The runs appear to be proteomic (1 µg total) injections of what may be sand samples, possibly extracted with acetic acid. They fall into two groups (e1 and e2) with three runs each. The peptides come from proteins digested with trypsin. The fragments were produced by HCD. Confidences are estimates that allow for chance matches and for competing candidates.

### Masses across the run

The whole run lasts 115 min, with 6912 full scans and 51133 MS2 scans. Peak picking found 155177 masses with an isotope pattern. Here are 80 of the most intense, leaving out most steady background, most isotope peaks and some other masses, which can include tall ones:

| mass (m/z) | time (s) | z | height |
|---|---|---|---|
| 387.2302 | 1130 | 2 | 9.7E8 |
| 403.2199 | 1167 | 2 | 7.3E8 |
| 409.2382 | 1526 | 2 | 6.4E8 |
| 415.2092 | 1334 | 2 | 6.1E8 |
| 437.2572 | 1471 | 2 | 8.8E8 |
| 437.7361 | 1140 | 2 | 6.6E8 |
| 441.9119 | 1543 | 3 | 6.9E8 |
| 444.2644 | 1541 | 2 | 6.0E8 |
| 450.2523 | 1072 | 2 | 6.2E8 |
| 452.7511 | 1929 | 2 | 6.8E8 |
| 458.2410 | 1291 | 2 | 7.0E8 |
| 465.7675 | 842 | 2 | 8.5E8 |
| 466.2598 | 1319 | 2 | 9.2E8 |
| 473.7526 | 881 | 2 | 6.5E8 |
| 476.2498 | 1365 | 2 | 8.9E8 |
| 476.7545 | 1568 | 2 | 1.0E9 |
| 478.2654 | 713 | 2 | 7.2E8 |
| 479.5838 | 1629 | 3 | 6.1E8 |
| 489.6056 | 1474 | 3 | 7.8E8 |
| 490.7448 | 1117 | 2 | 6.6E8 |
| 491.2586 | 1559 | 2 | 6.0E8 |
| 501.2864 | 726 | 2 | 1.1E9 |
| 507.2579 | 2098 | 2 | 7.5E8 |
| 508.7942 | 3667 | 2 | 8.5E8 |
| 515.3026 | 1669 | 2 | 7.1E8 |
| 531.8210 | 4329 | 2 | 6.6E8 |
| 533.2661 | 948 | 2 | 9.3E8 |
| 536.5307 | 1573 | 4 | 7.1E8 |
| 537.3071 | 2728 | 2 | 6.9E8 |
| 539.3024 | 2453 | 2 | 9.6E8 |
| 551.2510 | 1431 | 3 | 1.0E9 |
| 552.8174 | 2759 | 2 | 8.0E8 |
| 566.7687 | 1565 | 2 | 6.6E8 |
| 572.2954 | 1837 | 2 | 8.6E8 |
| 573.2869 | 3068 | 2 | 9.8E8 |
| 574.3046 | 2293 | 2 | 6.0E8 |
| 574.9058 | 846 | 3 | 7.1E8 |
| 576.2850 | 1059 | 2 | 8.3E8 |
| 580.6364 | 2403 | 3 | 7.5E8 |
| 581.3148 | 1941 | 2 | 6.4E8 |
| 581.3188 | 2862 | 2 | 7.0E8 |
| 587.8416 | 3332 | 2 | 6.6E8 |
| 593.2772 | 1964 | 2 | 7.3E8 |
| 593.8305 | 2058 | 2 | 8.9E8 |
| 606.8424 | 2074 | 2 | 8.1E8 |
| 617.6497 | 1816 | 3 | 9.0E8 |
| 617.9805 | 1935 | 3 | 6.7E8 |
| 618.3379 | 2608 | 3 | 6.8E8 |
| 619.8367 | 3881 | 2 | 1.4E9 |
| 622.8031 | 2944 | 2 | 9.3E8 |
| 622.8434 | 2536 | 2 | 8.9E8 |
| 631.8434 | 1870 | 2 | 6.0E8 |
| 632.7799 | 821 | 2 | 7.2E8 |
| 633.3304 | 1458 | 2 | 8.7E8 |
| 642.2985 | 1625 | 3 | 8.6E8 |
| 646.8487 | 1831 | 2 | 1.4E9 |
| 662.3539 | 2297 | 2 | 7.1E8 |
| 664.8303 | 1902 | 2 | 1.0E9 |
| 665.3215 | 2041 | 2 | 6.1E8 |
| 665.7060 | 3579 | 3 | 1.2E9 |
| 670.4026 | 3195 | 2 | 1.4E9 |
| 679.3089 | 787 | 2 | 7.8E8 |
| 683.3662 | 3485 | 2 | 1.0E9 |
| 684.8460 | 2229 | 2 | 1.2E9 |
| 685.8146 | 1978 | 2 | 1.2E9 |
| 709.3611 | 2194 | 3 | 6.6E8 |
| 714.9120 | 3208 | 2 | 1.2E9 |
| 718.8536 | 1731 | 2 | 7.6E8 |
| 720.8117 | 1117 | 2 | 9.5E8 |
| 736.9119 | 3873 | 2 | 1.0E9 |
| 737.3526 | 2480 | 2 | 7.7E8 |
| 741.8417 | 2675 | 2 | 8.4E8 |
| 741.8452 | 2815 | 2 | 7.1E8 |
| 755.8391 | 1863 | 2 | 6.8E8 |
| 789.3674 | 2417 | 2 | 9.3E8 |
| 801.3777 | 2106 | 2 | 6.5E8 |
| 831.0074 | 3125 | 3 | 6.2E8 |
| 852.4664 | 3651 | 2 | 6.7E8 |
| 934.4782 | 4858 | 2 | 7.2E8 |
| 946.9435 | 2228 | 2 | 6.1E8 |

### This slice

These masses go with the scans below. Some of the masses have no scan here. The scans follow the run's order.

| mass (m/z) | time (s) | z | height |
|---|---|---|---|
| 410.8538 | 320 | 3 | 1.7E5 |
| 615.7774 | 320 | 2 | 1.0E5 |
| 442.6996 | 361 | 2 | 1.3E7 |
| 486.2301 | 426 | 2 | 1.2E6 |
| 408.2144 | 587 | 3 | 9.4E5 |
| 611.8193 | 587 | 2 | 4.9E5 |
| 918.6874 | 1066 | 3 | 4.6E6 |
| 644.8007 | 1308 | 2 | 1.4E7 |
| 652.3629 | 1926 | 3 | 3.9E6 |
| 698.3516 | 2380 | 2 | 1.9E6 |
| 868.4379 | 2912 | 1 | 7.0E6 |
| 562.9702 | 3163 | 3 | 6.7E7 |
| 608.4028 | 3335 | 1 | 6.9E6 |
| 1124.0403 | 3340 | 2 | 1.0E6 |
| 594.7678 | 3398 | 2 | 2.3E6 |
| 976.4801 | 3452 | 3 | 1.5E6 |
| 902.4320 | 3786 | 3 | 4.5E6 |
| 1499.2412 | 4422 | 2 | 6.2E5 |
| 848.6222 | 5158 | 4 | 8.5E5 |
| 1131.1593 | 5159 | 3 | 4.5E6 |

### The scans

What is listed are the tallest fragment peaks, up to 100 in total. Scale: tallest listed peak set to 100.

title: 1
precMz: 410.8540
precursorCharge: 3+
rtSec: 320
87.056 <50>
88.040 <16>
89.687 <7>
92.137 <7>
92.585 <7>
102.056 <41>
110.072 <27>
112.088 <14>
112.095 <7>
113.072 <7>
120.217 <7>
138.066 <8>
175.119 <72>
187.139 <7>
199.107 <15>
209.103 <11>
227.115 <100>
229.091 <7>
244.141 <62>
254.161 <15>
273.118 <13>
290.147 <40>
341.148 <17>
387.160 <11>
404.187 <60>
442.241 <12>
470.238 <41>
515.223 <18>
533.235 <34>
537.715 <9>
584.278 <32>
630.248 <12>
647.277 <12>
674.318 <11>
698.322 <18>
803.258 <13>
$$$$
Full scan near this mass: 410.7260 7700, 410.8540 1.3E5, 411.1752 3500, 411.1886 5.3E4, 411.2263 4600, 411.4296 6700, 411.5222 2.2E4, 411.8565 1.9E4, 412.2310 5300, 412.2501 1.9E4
Best match: SRPENNENDR
Conf.: 0.99
Marked peaks: {"175.119": "y1", "290.147": "y2", "404.187": "y3", "533.235": "y4", "647.277": "y5", "244.141": "b2", "470.238": "b4", "584.278": "b5", "698.322": "b6", "273.118": "y2-17", "387.160": "y3-17", "515.223": "y4-18", "630.248": "y5-17", "227.115": "b2-17", "341.148": "b6-17(2+)", "442.241": "a4", "229.091": "int NN", "254.161": "int RP", "87.056": "immonium N", "88.040": "immonium D", "102.056": "immonium E", "112.088": "immonium R-17"}

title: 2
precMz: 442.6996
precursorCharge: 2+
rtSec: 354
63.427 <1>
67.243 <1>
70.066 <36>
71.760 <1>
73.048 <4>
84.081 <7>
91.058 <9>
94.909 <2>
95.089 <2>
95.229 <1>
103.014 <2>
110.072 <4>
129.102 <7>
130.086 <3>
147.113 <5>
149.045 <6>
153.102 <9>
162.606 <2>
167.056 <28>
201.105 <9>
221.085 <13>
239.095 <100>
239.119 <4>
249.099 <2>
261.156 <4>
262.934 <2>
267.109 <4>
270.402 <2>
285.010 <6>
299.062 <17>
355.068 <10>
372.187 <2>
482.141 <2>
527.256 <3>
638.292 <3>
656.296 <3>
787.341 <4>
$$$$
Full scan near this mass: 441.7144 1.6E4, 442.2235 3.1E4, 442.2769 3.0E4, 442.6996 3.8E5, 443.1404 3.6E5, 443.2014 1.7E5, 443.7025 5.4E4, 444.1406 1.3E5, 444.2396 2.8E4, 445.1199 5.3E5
Best match: PMEHENK
Conf.: 0.90
Marked peaks: {"147.113": "y1", "261.156": "y2", "527.256": "y4", "656.296": "y5", "787.341": "y6", "129.102": "y1-18", "130.086": "y1-17", "372.187": "y3-18", "638.292": "y5-18", "201.105": "a2", "249.099": "int EH-18", "267.109": "int EH", "70.066": "immonium P", "84.081": "immonium K-17", "110.072": "immonium H"}

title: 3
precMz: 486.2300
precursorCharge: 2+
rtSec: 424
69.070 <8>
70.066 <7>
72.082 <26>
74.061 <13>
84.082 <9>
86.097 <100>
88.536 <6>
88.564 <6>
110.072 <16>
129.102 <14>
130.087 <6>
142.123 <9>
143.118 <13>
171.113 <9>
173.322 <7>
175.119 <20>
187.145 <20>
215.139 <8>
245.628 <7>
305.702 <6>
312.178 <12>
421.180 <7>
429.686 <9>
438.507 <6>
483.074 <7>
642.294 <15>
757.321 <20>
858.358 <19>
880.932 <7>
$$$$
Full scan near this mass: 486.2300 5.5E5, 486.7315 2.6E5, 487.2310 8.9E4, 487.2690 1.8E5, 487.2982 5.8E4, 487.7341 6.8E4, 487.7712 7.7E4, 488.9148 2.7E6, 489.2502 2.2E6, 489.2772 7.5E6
Best match: ITDNSEHR
Conf.: 0.99
Marked peaks: {"175.119": "y1", "312.178": "y2", "642.294": "y5", "757.321": "y6", "858.358": "y7", "429.686": "y7(2+)", "215.139": "b2", "421.180": "y7-17(2+)", "187.145": "a2", "74.061": "immonium T", "86.097": "immonium L/I", "110.072": "immonium H"}

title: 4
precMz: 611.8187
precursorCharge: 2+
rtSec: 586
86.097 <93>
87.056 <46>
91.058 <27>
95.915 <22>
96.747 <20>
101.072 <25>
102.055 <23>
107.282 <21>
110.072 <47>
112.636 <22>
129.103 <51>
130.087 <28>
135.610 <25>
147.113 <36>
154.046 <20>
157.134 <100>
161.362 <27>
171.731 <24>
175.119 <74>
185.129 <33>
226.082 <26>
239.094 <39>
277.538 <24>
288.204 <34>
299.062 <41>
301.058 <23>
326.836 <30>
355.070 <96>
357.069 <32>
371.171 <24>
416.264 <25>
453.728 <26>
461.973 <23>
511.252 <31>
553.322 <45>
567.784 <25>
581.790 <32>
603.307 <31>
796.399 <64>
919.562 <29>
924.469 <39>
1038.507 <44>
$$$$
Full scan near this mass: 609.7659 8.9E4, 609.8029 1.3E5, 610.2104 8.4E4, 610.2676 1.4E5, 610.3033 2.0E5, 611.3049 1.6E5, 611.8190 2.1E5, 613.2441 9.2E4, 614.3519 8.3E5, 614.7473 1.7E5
Best match: ALNQNEHQIR
Conf.: 0.99
Marked peaks: {"175.119": "y1", "288.204": "y2", "416.264": "y3", "553.322": "y4", "796.399": "y6", "924.469": "y7", "1038.507": "y8", "185.129": "b2", "453.728": "y7-18(2+)", "511.252": "y8-17(2+)", "567.784": "y9-17(2+)", "157.134": "a2", "603.307": "p-17(2+)", "86.097": "immonium L/I", "87.056": "immonium N", "101.072": "immonium Q", "102.055": "immonium E", "110.072": "immonium H"}

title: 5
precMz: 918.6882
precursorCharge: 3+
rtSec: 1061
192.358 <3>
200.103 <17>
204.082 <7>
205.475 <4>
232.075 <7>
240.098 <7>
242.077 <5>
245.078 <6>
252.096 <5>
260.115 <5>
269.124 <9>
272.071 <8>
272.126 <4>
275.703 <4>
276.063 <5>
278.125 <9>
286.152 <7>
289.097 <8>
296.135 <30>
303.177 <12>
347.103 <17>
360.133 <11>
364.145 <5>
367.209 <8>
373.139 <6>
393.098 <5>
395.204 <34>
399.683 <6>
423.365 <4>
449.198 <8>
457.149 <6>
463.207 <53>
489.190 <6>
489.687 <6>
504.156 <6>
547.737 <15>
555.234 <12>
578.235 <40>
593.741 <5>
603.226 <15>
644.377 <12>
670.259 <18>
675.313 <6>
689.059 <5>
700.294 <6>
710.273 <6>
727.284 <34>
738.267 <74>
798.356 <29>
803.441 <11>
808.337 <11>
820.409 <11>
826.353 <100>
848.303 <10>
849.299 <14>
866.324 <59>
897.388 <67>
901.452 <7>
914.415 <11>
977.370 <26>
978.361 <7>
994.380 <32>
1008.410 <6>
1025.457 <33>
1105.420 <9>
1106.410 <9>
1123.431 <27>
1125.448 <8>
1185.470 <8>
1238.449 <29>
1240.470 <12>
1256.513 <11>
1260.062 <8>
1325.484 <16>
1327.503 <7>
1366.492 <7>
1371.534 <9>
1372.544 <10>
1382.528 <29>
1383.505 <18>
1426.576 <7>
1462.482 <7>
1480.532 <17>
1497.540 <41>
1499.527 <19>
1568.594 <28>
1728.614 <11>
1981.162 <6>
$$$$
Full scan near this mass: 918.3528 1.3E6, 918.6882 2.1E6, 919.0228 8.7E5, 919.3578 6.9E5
Best match: ASHVC(+57.02)DGVAQC(+57.02)ADGSDEQQC(+57.02)DC(+57.02)QR isolated at M+1
Conf.: 0.99
Marked peaks: {"303.177": "y2", "463.207": "y3", "578.235": "y4", "738.267": "y5", "866.324": "y6", "994.380": "y7", "1123.431": "y8", "1238.449": "y9", "1325.484": "y10", "1497.540": "y12", "1568.594": "y13", "1728.614": "y14", "296.135": "b3", "395.204": "b4", "555.234": "b5", "278.125": "b5(2+)", "670.259": "b6", "727.284": "b7", "364.145": "b7(2+)", "826.353": "b8", "897.388": "b9", "449.198": "b9(2+)", "1025.457": "b10", "1185.470": "b11", "1256.513": "b12", "1371.534": "b13", "1008.410": "b19(2+)", "286.152": "y2-17", "848.303": "y6-18", "849.299": "y6-17", "977.370": "y7-17", "489.190": "y7-17(2+)", "1105.420": "y8-18", "1106.410": "y8-17", "808.337": "b8-18", "367.209": "a4", "798.356": "a8", "200.103": "int AQ", "204.082": "int C(+57.02)A-28", "232.075": "int C(+57.02)A", "245.078": "int DE", "272.126": "int DGV", "276.063": "int C(+57.02)D", "289.097": "int QC(+57.02)", "347.103": "int C(+57.02)AD", "360.133": "int AQC(+57.02)", "489.687": "y7-17(2+) M+1", "1372.544": "b13 M+1"}

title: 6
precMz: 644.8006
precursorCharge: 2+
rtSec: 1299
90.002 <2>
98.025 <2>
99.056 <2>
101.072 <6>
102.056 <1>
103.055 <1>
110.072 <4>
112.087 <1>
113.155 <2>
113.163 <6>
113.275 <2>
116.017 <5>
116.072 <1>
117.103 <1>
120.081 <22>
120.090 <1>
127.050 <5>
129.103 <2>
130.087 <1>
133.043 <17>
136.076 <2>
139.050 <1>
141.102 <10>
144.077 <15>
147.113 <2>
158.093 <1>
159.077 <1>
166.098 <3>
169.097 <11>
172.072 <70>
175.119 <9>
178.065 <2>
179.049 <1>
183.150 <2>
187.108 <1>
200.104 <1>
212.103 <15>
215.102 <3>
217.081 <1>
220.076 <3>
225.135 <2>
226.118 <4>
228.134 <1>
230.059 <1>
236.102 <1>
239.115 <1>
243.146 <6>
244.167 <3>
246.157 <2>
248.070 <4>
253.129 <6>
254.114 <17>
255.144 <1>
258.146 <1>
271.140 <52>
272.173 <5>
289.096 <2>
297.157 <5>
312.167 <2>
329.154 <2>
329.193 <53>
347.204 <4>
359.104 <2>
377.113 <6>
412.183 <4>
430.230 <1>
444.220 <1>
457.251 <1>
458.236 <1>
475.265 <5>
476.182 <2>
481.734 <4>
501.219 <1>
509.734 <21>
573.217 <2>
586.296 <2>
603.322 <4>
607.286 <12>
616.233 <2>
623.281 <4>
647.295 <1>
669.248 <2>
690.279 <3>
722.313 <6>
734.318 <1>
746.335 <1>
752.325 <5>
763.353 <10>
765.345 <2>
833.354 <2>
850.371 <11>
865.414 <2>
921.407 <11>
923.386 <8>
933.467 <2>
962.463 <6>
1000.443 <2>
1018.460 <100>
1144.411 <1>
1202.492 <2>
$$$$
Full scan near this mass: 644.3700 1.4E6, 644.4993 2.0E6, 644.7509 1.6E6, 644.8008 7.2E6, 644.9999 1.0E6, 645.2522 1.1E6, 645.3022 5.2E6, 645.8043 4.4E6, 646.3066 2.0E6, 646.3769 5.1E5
Best match: NGVPAQDYDGPR
Conf.: 0.99
Marked peaks: {"175.119": "y1", "272.173": "y2", "329.193": "y3", "444.220": "y4", "607.286": "y5", "722.313": "y6", "850.371": "y7", "921.407": "y8", "1018.460": "y9", "509.734": "y9(2+)", "172.072": "b2", "271.140": "b3", "158.093": "y1-17", "255.144": "y2-17", "312.167": "y3-17", "1000.443": "y9-18", "501.219": "y9-17(2+)", "253.129": "b3-18", "254.114": "b3-17", "144.077": "a2", "243.146": "a3", "141.102": "int PA-28", "169.097": "int PA", "200.104": "int AQ", "297.157": "int PAQ", "412.183": "int PAQD", "690.279": "int PAQDYD", "101.072": "immonium Q", "112.087": "immonium R-17", "136.076": "immonium Y"}
Another precursor seems to contribute: C(+57.02)SEVATHDEDSC(+57.02)NFC(+57.02)C(+57.02)QQTAR, 4+, precursor 644.50. Ions: y2 246.157, b2 248.070, y3 347.204, b3 377.113, y4 475.265, b4 476.182, y5 603.322, y6 763.353, y7 923.386

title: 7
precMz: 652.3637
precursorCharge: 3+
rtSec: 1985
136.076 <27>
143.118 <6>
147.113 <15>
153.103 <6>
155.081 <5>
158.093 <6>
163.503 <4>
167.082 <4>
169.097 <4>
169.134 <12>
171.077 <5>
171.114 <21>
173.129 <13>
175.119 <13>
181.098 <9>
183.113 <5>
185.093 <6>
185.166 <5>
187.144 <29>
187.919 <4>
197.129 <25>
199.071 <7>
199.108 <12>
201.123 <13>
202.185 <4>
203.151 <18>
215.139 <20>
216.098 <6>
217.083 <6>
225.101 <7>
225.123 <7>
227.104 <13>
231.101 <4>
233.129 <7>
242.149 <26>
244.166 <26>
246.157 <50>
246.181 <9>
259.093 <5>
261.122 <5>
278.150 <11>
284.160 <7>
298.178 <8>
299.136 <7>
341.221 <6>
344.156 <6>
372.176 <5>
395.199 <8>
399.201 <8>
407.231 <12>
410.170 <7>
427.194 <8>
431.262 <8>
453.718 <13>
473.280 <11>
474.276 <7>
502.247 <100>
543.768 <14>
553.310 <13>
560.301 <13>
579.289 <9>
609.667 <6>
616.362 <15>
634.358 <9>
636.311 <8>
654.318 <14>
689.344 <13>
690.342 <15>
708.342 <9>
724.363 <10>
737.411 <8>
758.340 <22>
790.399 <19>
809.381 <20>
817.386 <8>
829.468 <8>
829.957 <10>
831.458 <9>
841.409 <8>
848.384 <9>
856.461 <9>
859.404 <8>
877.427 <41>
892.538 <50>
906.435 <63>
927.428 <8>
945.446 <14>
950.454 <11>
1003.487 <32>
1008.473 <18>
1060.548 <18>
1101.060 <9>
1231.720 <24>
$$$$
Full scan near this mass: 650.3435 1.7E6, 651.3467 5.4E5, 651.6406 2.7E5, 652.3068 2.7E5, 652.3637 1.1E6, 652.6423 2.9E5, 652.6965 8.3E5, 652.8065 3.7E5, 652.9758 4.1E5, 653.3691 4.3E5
Best match: VPTPSNGAPEIPARPQVPK
Conf.: 0.90
Marked peaks: {"147.113": "y1", "244.166": "y2", "892.538": "y8", "1231.720": "y11", "616.362": "y11(2+)", "737.411": "y14(2+)", "553.310": "y16(3+)", "197.129": "b2", "298.178": "b3", "724.363": "b8", "950.454": "b10", "856.461": "b17(2+)", "169.134": "a2"}

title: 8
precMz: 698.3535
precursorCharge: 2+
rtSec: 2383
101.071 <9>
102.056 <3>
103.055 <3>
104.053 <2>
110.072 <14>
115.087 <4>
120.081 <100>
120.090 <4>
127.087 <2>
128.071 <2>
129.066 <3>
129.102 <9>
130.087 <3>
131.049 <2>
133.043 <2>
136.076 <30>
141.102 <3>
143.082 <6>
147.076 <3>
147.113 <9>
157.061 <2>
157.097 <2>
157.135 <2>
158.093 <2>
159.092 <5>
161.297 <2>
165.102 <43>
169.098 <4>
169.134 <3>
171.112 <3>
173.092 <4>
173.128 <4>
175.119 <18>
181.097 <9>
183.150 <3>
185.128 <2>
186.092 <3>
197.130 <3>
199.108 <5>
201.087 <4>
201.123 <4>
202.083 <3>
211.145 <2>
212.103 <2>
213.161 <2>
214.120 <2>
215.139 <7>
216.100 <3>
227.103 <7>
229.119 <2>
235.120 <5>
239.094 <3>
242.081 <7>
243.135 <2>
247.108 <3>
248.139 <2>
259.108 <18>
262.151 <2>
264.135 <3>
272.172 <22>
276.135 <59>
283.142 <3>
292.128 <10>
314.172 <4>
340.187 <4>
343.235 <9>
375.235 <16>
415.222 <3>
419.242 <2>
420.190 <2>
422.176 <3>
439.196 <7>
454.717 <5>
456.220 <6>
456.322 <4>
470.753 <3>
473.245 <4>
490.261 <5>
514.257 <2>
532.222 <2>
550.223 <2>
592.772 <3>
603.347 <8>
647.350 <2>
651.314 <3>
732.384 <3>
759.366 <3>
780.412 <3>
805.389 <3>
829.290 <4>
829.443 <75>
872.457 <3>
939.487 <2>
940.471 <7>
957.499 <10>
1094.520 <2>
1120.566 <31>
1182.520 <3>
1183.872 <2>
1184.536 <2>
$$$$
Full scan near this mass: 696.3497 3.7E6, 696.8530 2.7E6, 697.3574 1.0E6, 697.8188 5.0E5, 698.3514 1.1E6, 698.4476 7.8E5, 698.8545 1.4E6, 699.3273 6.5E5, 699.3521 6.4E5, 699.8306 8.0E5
Best match: FQYQPEIDTVR
Conf.: 0.99
Marked peaks: {"175.119": "y1", "375.235": "y3", "490.261": "y4", "603.347": "y5", "732.384": "y6", "829.443": "y7", "415.222": "y7(2+)", "957.499": "y8", "1120.566": "y9", "276.135": "b2", "439.196": "b3", "158.093": "y1-17", "939.487": "y8-18", "940.471": "y8-17", "259.108": "b2-17", "422.176": "b3-17", "248.139": "a2", "173.128": "int TV-28", "199.108": "int PE-28", "201.123": "int TV", "215.139": "int EI-28", "227.103": "int PE", "229.119": "int ID", "243.135": "int EI", "264.135": "int QY-28", "292.128": "int QY", "340.187": "int PEI", "420.190": "int QYQ", "101.071": "immonium Q", "102.056": "immonium E", "120.081": "immonium F", "136.076": "immonium Y"}

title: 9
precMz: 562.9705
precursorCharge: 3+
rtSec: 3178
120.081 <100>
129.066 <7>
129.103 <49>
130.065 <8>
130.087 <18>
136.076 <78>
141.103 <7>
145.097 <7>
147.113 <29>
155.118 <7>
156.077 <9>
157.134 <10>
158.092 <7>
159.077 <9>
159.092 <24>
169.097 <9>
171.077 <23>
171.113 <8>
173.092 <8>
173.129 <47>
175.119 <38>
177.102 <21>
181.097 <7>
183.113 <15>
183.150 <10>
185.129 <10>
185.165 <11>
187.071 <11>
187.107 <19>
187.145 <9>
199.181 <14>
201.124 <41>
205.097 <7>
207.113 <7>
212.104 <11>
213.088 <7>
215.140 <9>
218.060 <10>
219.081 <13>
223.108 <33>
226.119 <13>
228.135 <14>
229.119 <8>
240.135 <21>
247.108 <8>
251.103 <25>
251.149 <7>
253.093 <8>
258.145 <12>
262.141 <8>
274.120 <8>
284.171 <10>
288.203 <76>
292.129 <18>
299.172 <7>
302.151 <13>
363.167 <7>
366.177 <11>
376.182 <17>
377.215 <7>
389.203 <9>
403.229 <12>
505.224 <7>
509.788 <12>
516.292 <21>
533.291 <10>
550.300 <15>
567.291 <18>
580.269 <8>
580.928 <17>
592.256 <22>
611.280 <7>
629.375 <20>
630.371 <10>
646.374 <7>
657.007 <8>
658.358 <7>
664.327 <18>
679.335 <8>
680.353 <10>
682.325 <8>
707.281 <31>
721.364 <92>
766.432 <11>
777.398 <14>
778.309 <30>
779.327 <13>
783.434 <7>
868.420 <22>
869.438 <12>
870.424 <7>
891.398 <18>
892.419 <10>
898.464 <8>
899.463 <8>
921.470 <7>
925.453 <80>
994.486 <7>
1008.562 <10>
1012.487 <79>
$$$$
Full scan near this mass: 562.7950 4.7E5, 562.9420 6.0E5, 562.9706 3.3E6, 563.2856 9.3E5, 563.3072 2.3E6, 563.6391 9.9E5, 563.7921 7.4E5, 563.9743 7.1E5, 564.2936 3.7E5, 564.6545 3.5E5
Best match: DVDHLVIEHINVQR
Conf.: 0.70
Competing matches: other (confidence 0.30)
Marked peaks: {"175.119": "y1", "516.292": "y4", "629.375": "y5", "766.432": "y6", "1008.562": "y8", "580.269": "b5", "679.335": "b6", "921.470": "b8", "158.092": "y1-17", "187.107": "a2"}

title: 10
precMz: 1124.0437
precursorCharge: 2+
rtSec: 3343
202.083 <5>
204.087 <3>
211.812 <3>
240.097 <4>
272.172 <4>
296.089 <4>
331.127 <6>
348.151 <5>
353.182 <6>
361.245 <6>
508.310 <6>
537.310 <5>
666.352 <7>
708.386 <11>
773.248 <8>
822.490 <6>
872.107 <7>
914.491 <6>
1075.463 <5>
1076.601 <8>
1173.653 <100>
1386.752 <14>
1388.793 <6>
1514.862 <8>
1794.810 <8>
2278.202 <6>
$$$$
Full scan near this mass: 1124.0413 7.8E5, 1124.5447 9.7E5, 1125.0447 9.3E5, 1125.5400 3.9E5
Best match: NSEQC(+57.02)NGAGGVPPASLAEFTLK
Conf.: 0.90
Marked peaks: {"361.245": "y3", "508.310": "y4", "708.386": "y6", "1076.601": "y10", "1173.653": "y11", "1386.752": "y14", "202.083": "b2", "331.127": "b3", "773.248": "b7-17", "353.182": "int PPAS"}

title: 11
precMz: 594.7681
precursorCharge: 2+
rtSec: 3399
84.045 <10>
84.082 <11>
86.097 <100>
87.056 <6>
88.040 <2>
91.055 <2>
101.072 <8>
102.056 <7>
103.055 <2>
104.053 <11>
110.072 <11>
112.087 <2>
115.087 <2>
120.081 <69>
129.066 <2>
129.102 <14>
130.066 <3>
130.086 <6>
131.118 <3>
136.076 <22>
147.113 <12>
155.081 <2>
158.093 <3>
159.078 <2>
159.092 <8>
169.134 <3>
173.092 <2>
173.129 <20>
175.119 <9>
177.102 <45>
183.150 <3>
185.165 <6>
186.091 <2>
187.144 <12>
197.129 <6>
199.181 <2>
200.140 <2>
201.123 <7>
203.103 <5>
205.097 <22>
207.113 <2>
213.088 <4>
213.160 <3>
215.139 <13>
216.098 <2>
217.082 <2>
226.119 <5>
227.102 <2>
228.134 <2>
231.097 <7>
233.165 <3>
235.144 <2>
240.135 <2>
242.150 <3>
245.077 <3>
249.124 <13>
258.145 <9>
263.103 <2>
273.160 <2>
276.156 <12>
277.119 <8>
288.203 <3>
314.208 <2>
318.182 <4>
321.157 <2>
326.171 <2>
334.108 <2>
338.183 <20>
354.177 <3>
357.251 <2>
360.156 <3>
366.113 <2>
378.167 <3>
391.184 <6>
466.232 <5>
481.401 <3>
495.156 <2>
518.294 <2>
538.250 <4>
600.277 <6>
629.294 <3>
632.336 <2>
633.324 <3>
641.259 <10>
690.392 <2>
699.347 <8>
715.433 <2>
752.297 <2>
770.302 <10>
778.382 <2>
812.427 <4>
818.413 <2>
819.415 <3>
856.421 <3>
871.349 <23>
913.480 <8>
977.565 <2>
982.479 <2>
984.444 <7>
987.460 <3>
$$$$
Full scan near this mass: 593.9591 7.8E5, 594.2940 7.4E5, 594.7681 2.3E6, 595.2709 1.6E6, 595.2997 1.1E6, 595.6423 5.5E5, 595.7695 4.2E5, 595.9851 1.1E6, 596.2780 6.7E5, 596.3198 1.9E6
Best match: GFLTECFDEK
Conf.: 0.99
Marked peaks: {"147.113": "y1", "276.156": "y2", "391.184": "y3", "538.250": "y4", "641.259": "y5", "770.302": "y6", "871.349": "y7", "984.444": "y8", "205.097": "b2", "318.182": "b3", "129.102": "y1-18", "130.086": "y1-17", "258.145": "y2-18", "752.297": "y6-18", "177.102": "a2", "187.144": "int LT-28", "197.129": "int LT-18", "203.103": "int TE-28", "213.088": "int TE-18", "215.139": "int LT", "217.082": "int DE-28", "231.097": "int TE", "245.077": "int DE", "263.103": "int FD", "334.108": "int TEC", "366.113": "int CFD", "495.156": "int ECFD", "84.045": "immonium E-18", "84.082": "immonium K-17", "86.097": "immonium L/I", "88.040": "immonium D", "102.056": "immonium E", "120.081": "immonium F"}

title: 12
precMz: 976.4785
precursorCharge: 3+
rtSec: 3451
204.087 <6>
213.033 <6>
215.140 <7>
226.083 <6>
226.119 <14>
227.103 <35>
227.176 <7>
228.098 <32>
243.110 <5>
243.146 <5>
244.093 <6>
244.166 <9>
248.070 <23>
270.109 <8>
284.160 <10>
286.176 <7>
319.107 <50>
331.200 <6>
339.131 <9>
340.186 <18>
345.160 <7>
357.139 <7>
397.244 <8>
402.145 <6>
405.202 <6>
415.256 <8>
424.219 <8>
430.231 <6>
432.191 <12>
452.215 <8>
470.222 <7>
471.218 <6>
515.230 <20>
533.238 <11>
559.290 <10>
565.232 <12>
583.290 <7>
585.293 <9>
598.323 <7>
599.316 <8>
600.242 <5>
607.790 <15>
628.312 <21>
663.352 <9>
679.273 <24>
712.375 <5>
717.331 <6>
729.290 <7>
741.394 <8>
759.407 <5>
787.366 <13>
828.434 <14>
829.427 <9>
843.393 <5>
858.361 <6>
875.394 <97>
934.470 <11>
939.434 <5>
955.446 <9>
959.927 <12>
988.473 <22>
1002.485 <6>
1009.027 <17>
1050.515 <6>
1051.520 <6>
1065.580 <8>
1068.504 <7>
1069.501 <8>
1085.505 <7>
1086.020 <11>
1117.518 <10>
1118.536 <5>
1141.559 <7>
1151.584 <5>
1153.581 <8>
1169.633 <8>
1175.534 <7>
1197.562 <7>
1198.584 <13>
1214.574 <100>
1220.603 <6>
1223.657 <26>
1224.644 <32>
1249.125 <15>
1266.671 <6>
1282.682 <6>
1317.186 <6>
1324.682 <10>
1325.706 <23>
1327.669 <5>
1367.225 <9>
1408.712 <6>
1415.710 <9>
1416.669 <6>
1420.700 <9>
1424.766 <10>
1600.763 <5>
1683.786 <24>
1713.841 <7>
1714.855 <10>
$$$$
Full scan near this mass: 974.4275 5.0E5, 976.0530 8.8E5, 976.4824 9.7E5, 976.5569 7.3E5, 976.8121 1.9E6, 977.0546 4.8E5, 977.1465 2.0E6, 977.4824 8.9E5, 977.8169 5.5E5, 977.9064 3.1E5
Best match: SC(+57.02)ALTILNENKPGDSIPELPVNC(+57.02)EEK
Conf.: 0.99
Marked peaks: {"405.202": "y3", "565.232": "y4", "679.273": "y5", "875.394": "y7", "988.473": "y8", "1117.518": "y9", "1214.574": "y10", "607.790": "y10(2+)", "1327.669": "y11", "1683.786": "y15", "1141.559": "y20(2+)", "1420.700": "y25(2+)", "248.070": "b2", "319.107": "b3", "432.191": "b4", "533.238": "b5", "759.407": "b7", "1002.485": "b9", "1600.763": "b15", "1713.841": "b16", "858.361": "y7-17", "515.230": "b5-18", "628.312": "b6-18", "741.394": "b7-18", "215.140": "int LT", "226.083": "int NE-18", "227.103": "int PE", "227.176": "int IL", "243.146": "int NK", "244.093": "int NE", "270.109": "int PGD", "286.176": "int ALT", "340.186": "int IPE", "345.160": "int C(+57.02)AL", "357.139": "int PGDS", "470.222": "int PGDSI", "471.218": "int LNEN", "600.242": "int PVNC(+57.02)E", "729.290": "int PVNC(+57.02)EE", "1714.855": "b16 M+1"}

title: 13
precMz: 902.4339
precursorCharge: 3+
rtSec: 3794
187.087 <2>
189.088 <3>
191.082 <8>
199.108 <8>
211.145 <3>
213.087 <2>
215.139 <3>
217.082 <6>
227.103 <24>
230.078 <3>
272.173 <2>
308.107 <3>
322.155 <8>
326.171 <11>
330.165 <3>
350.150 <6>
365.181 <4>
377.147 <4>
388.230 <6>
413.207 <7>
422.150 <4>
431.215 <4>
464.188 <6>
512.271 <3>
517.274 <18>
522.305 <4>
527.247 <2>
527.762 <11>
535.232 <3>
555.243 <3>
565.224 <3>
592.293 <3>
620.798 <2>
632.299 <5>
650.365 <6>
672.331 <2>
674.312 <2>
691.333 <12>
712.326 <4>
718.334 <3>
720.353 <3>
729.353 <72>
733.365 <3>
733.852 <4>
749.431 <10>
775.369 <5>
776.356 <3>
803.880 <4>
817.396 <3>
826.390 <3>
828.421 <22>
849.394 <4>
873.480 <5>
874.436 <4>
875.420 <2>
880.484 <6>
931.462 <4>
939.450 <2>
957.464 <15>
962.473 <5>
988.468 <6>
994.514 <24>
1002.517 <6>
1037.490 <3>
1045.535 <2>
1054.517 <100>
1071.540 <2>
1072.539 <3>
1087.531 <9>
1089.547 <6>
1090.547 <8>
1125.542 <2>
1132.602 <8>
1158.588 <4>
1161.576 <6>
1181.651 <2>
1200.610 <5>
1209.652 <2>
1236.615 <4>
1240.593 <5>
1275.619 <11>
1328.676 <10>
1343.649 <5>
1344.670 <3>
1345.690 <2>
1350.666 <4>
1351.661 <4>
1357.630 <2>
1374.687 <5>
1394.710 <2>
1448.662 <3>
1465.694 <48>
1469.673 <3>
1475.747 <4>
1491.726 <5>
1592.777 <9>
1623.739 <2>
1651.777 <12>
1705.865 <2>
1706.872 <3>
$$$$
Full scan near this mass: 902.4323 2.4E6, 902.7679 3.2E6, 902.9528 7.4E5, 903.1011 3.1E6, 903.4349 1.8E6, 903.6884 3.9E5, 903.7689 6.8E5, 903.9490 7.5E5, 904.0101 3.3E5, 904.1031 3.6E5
Best match: FC(+57.02)NLRPITSFNDWPEVPDENVR
Conf.: 0.99
Marked peaks: {"388.230": "y3", "517.274": "y4", "632.299": "y5", "729.353": "y6", "365.181": "y6(2+)", "828.421": "y7", "957.464": "y8", "1054.517": "y9", "527.762": "y9(2+)", "1240.593": "y10", "620.798": "y10(2+)", "1469.673": "y12", "308.107": "b2", "422.150": "b3", "535.232": "b4", "691.333": "b5", "1002.517": "b8", "1089.547": "b9", "1236.615": "b10", "1350.666": "b11", "1465.694": "b12", "1651.777": "b13", "826.390": "b13(2+)", "939.450": "b15(2+)", "1037.490": "b17(2+)", "712.326": "y6-17", "674.312": "b5-17", "1071.540": "b9-18", "1072.539": "b9-17", "1448.662": "b12-17", "189.088": "int TS", "199.108": "int PE-28", "211.145": "int PI", "213.087": "int PD", "215.139": "int IT", "227.103": "int PE", "230.078": "int ND", "326.171": "int PEV", "377.147": "int FND", "555.243": "int PDENV", "1351.661": "b11 M+1"}

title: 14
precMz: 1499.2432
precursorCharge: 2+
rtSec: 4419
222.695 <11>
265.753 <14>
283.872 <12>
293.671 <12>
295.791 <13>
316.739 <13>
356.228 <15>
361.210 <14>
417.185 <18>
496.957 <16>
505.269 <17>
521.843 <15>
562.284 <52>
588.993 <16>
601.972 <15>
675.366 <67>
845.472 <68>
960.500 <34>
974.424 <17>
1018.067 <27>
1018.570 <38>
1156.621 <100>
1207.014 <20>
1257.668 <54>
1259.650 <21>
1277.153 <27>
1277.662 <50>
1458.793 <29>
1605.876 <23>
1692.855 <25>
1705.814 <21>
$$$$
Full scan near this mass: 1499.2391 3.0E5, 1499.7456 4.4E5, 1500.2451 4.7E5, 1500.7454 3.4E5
Best match: VTVQTNDNTFADSFTVTPVDGILGGSVDK
Conf.: 0.90
Marked peaks: {"361.210": "y3", "562.284": "y6", "675.366": "y7", "845.472": "y9", "960.500": "y10", "1156.621": "y12", "1257.668": "y13"}

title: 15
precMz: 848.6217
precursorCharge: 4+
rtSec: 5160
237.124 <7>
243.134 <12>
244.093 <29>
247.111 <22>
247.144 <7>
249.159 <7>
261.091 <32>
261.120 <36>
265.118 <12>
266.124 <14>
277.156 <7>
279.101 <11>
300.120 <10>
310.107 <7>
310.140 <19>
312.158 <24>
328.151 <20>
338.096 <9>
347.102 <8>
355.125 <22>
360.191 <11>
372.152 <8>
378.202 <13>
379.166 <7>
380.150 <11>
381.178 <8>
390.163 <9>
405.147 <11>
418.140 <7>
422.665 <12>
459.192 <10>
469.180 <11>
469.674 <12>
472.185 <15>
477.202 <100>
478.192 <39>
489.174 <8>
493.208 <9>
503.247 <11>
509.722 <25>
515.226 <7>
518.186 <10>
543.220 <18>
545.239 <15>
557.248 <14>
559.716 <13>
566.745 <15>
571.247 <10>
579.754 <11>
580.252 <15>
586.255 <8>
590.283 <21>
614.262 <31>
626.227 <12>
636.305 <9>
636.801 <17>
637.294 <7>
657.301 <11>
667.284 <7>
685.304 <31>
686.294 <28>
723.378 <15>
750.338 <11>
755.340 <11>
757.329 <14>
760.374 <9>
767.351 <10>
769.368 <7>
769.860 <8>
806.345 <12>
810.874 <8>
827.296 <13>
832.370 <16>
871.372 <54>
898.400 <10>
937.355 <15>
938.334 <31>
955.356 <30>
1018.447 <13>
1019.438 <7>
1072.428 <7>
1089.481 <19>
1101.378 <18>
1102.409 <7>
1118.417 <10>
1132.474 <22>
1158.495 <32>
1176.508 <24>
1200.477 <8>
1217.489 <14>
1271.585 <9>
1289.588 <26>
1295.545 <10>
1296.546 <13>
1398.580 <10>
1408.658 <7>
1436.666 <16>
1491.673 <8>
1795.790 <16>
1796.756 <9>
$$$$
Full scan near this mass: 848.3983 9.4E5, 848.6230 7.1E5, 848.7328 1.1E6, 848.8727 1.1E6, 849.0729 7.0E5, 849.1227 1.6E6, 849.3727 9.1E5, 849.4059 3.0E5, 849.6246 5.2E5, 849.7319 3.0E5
Best match: QSSC(+57.02)YSNQYVPVDC(+57.02)AAAFGNEYITYIENQ
Conf.: 0.90
Marked peaks: {"261.120": "y2", "390.163": "y3", "503.247": "y4", "767.351": "y6", "626.227": "b5", "827.296": "b7", "955.356": "b8", "1118.417": "b9", "1217.489": "b10", "244.093": "y2-17", "372.152": "y3-18", "750.338": "y6-17", "937.355": "b8-18", "938.334": "b8-17", "1101.378": "b9-17", "1200.477": "b10-17", "1296.546": "b11-18"}

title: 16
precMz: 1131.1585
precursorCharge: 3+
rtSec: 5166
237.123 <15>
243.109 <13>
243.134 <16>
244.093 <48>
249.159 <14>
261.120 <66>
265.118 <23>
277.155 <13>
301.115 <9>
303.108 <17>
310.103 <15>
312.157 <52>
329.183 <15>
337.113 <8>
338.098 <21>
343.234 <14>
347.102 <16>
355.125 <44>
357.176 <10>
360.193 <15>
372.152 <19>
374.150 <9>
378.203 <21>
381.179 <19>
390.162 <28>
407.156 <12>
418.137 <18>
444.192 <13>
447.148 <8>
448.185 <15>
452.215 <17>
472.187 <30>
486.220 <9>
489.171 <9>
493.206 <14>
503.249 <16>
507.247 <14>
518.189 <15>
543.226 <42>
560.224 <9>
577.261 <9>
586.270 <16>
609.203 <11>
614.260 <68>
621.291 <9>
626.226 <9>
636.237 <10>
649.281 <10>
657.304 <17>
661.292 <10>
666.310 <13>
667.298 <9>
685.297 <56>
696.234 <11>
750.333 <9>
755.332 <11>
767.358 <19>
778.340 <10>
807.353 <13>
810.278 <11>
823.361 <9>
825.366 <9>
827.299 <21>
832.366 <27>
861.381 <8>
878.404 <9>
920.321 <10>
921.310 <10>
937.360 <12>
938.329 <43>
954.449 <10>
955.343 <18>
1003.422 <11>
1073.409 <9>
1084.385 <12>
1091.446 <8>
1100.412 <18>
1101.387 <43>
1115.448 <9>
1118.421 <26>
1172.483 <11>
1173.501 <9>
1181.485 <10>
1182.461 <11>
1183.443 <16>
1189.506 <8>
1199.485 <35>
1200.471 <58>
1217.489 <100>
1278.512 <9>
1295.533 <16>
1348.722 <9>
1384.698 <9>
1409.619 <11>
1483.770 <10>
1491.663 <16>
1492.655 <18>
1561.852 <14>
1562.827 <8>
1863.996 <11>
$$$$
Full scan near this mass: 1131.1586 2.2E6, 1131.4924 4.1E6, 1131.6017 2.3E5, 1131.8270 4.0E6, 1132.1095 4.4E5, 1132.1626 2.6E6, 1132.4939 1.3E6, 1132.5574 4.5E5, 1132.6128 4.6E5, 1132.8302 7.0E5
Same neutral mass as scan 15, in a different charge state and at about the same time. Recurring here: that scan's b5, b7, b9, b10, y2, y3, y4 and y6.
Best match: QSSC(+57.02)YSNQYVPVDC(+57.02)AAAFGNEYITYIENQ
Conf.: 0.90
Marked peaks: {"261.120": "y2", "390.162": "y3", "503.249": "y4", "666.310": "y5", "767.358": "y6", "626.226": "b5", "827.299": "b7", "1118.421": "b9", "1217.489": "b10", "243.109": "y2-18", "244.093": "y2-17", "372.152": "y3-18", "486.220": "y4-17", "649.281": "y5-17", "750.333": "y6-17", "609.203": "b5-17", "696.234": "b6-17", "810.278": "b7-17", "938.329": "b8-17", "1100.412": "b9-18", "1101.387": "b9-17", "1199.485": "b10-18", "1200.471": "b10-17", "301.115": "int GNE", "312.157": "int PVD", "347.102": "int DC(+57.02)A", "357.176": "int IEN", "360.193": "int YVP", "374.150": "int C(+57.02)AAA", "378.203": "int YIT", "407.156": "int NEY", "418.137": "int DC(+57.02)AA", "448.185": "int FGNE", "472.187": "int PVDC(+57.02)", "493.206": "int YSNQ", "507.247": "int EYIT", "543.226": "int PVDC(+57.02)A", "614.260": "int PVDC(+57.02)AA"}

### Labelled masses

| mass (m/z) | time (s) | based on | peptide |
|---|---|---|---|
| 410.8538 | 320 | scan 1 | SRPENNENDR |
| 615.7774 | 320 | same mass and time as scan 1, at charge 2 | SRPENNENDR |
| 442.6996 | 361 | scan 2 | PMEHENK |
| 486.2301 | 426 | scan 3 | ITDNSEHR |
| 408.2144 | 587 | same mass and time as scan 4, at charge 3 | ALNQNEHQIR |
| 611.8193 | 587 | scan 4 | ALNQNEHQIR |
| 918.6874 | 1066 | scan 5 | ASHVC(+57.02)DGVAQC(+57.02)ADGSDEQQC(+57.02)DC(+57.02)QR isolated at M+1 |
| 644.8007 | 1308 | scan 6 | NGVPAQDYDGPR |
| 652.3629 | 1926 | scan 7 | VPTPSNGAPEIPARPQVPK |
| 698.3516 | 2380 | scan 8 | FQYQPEIDTVR |
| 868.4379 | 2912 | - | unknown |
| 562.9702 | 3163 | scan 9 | DVDHLVIEHINVQR (uncertain) |
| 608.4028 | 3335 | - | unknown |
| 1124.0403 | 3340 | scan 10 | NSEQC(+57.02)NGAGGVPPASLAEFTLK |
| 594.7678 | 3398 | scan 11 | GFLTECFDEK |
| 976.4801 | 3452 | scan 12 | SC(+57.02)ALTILNENKPGDSIPELPVNC(+57.02)EEK |
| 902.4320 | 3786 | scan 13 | FC(+57.02)NLRPITSFNDWPEVPDENVR |
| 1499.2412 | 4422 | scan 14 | VTVQTNDNTFADSFTVTPVDGILGGSVDK |
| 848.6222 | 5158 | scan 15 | QSSC(+57.02)YSNQYVPVDC(+57.02)AAAFGNEYITYIENQ |
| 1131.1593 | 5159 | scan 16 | QSSC(+57.02)YSNQYVPVDC(+57.02)AAAFGNEYITYIENQ |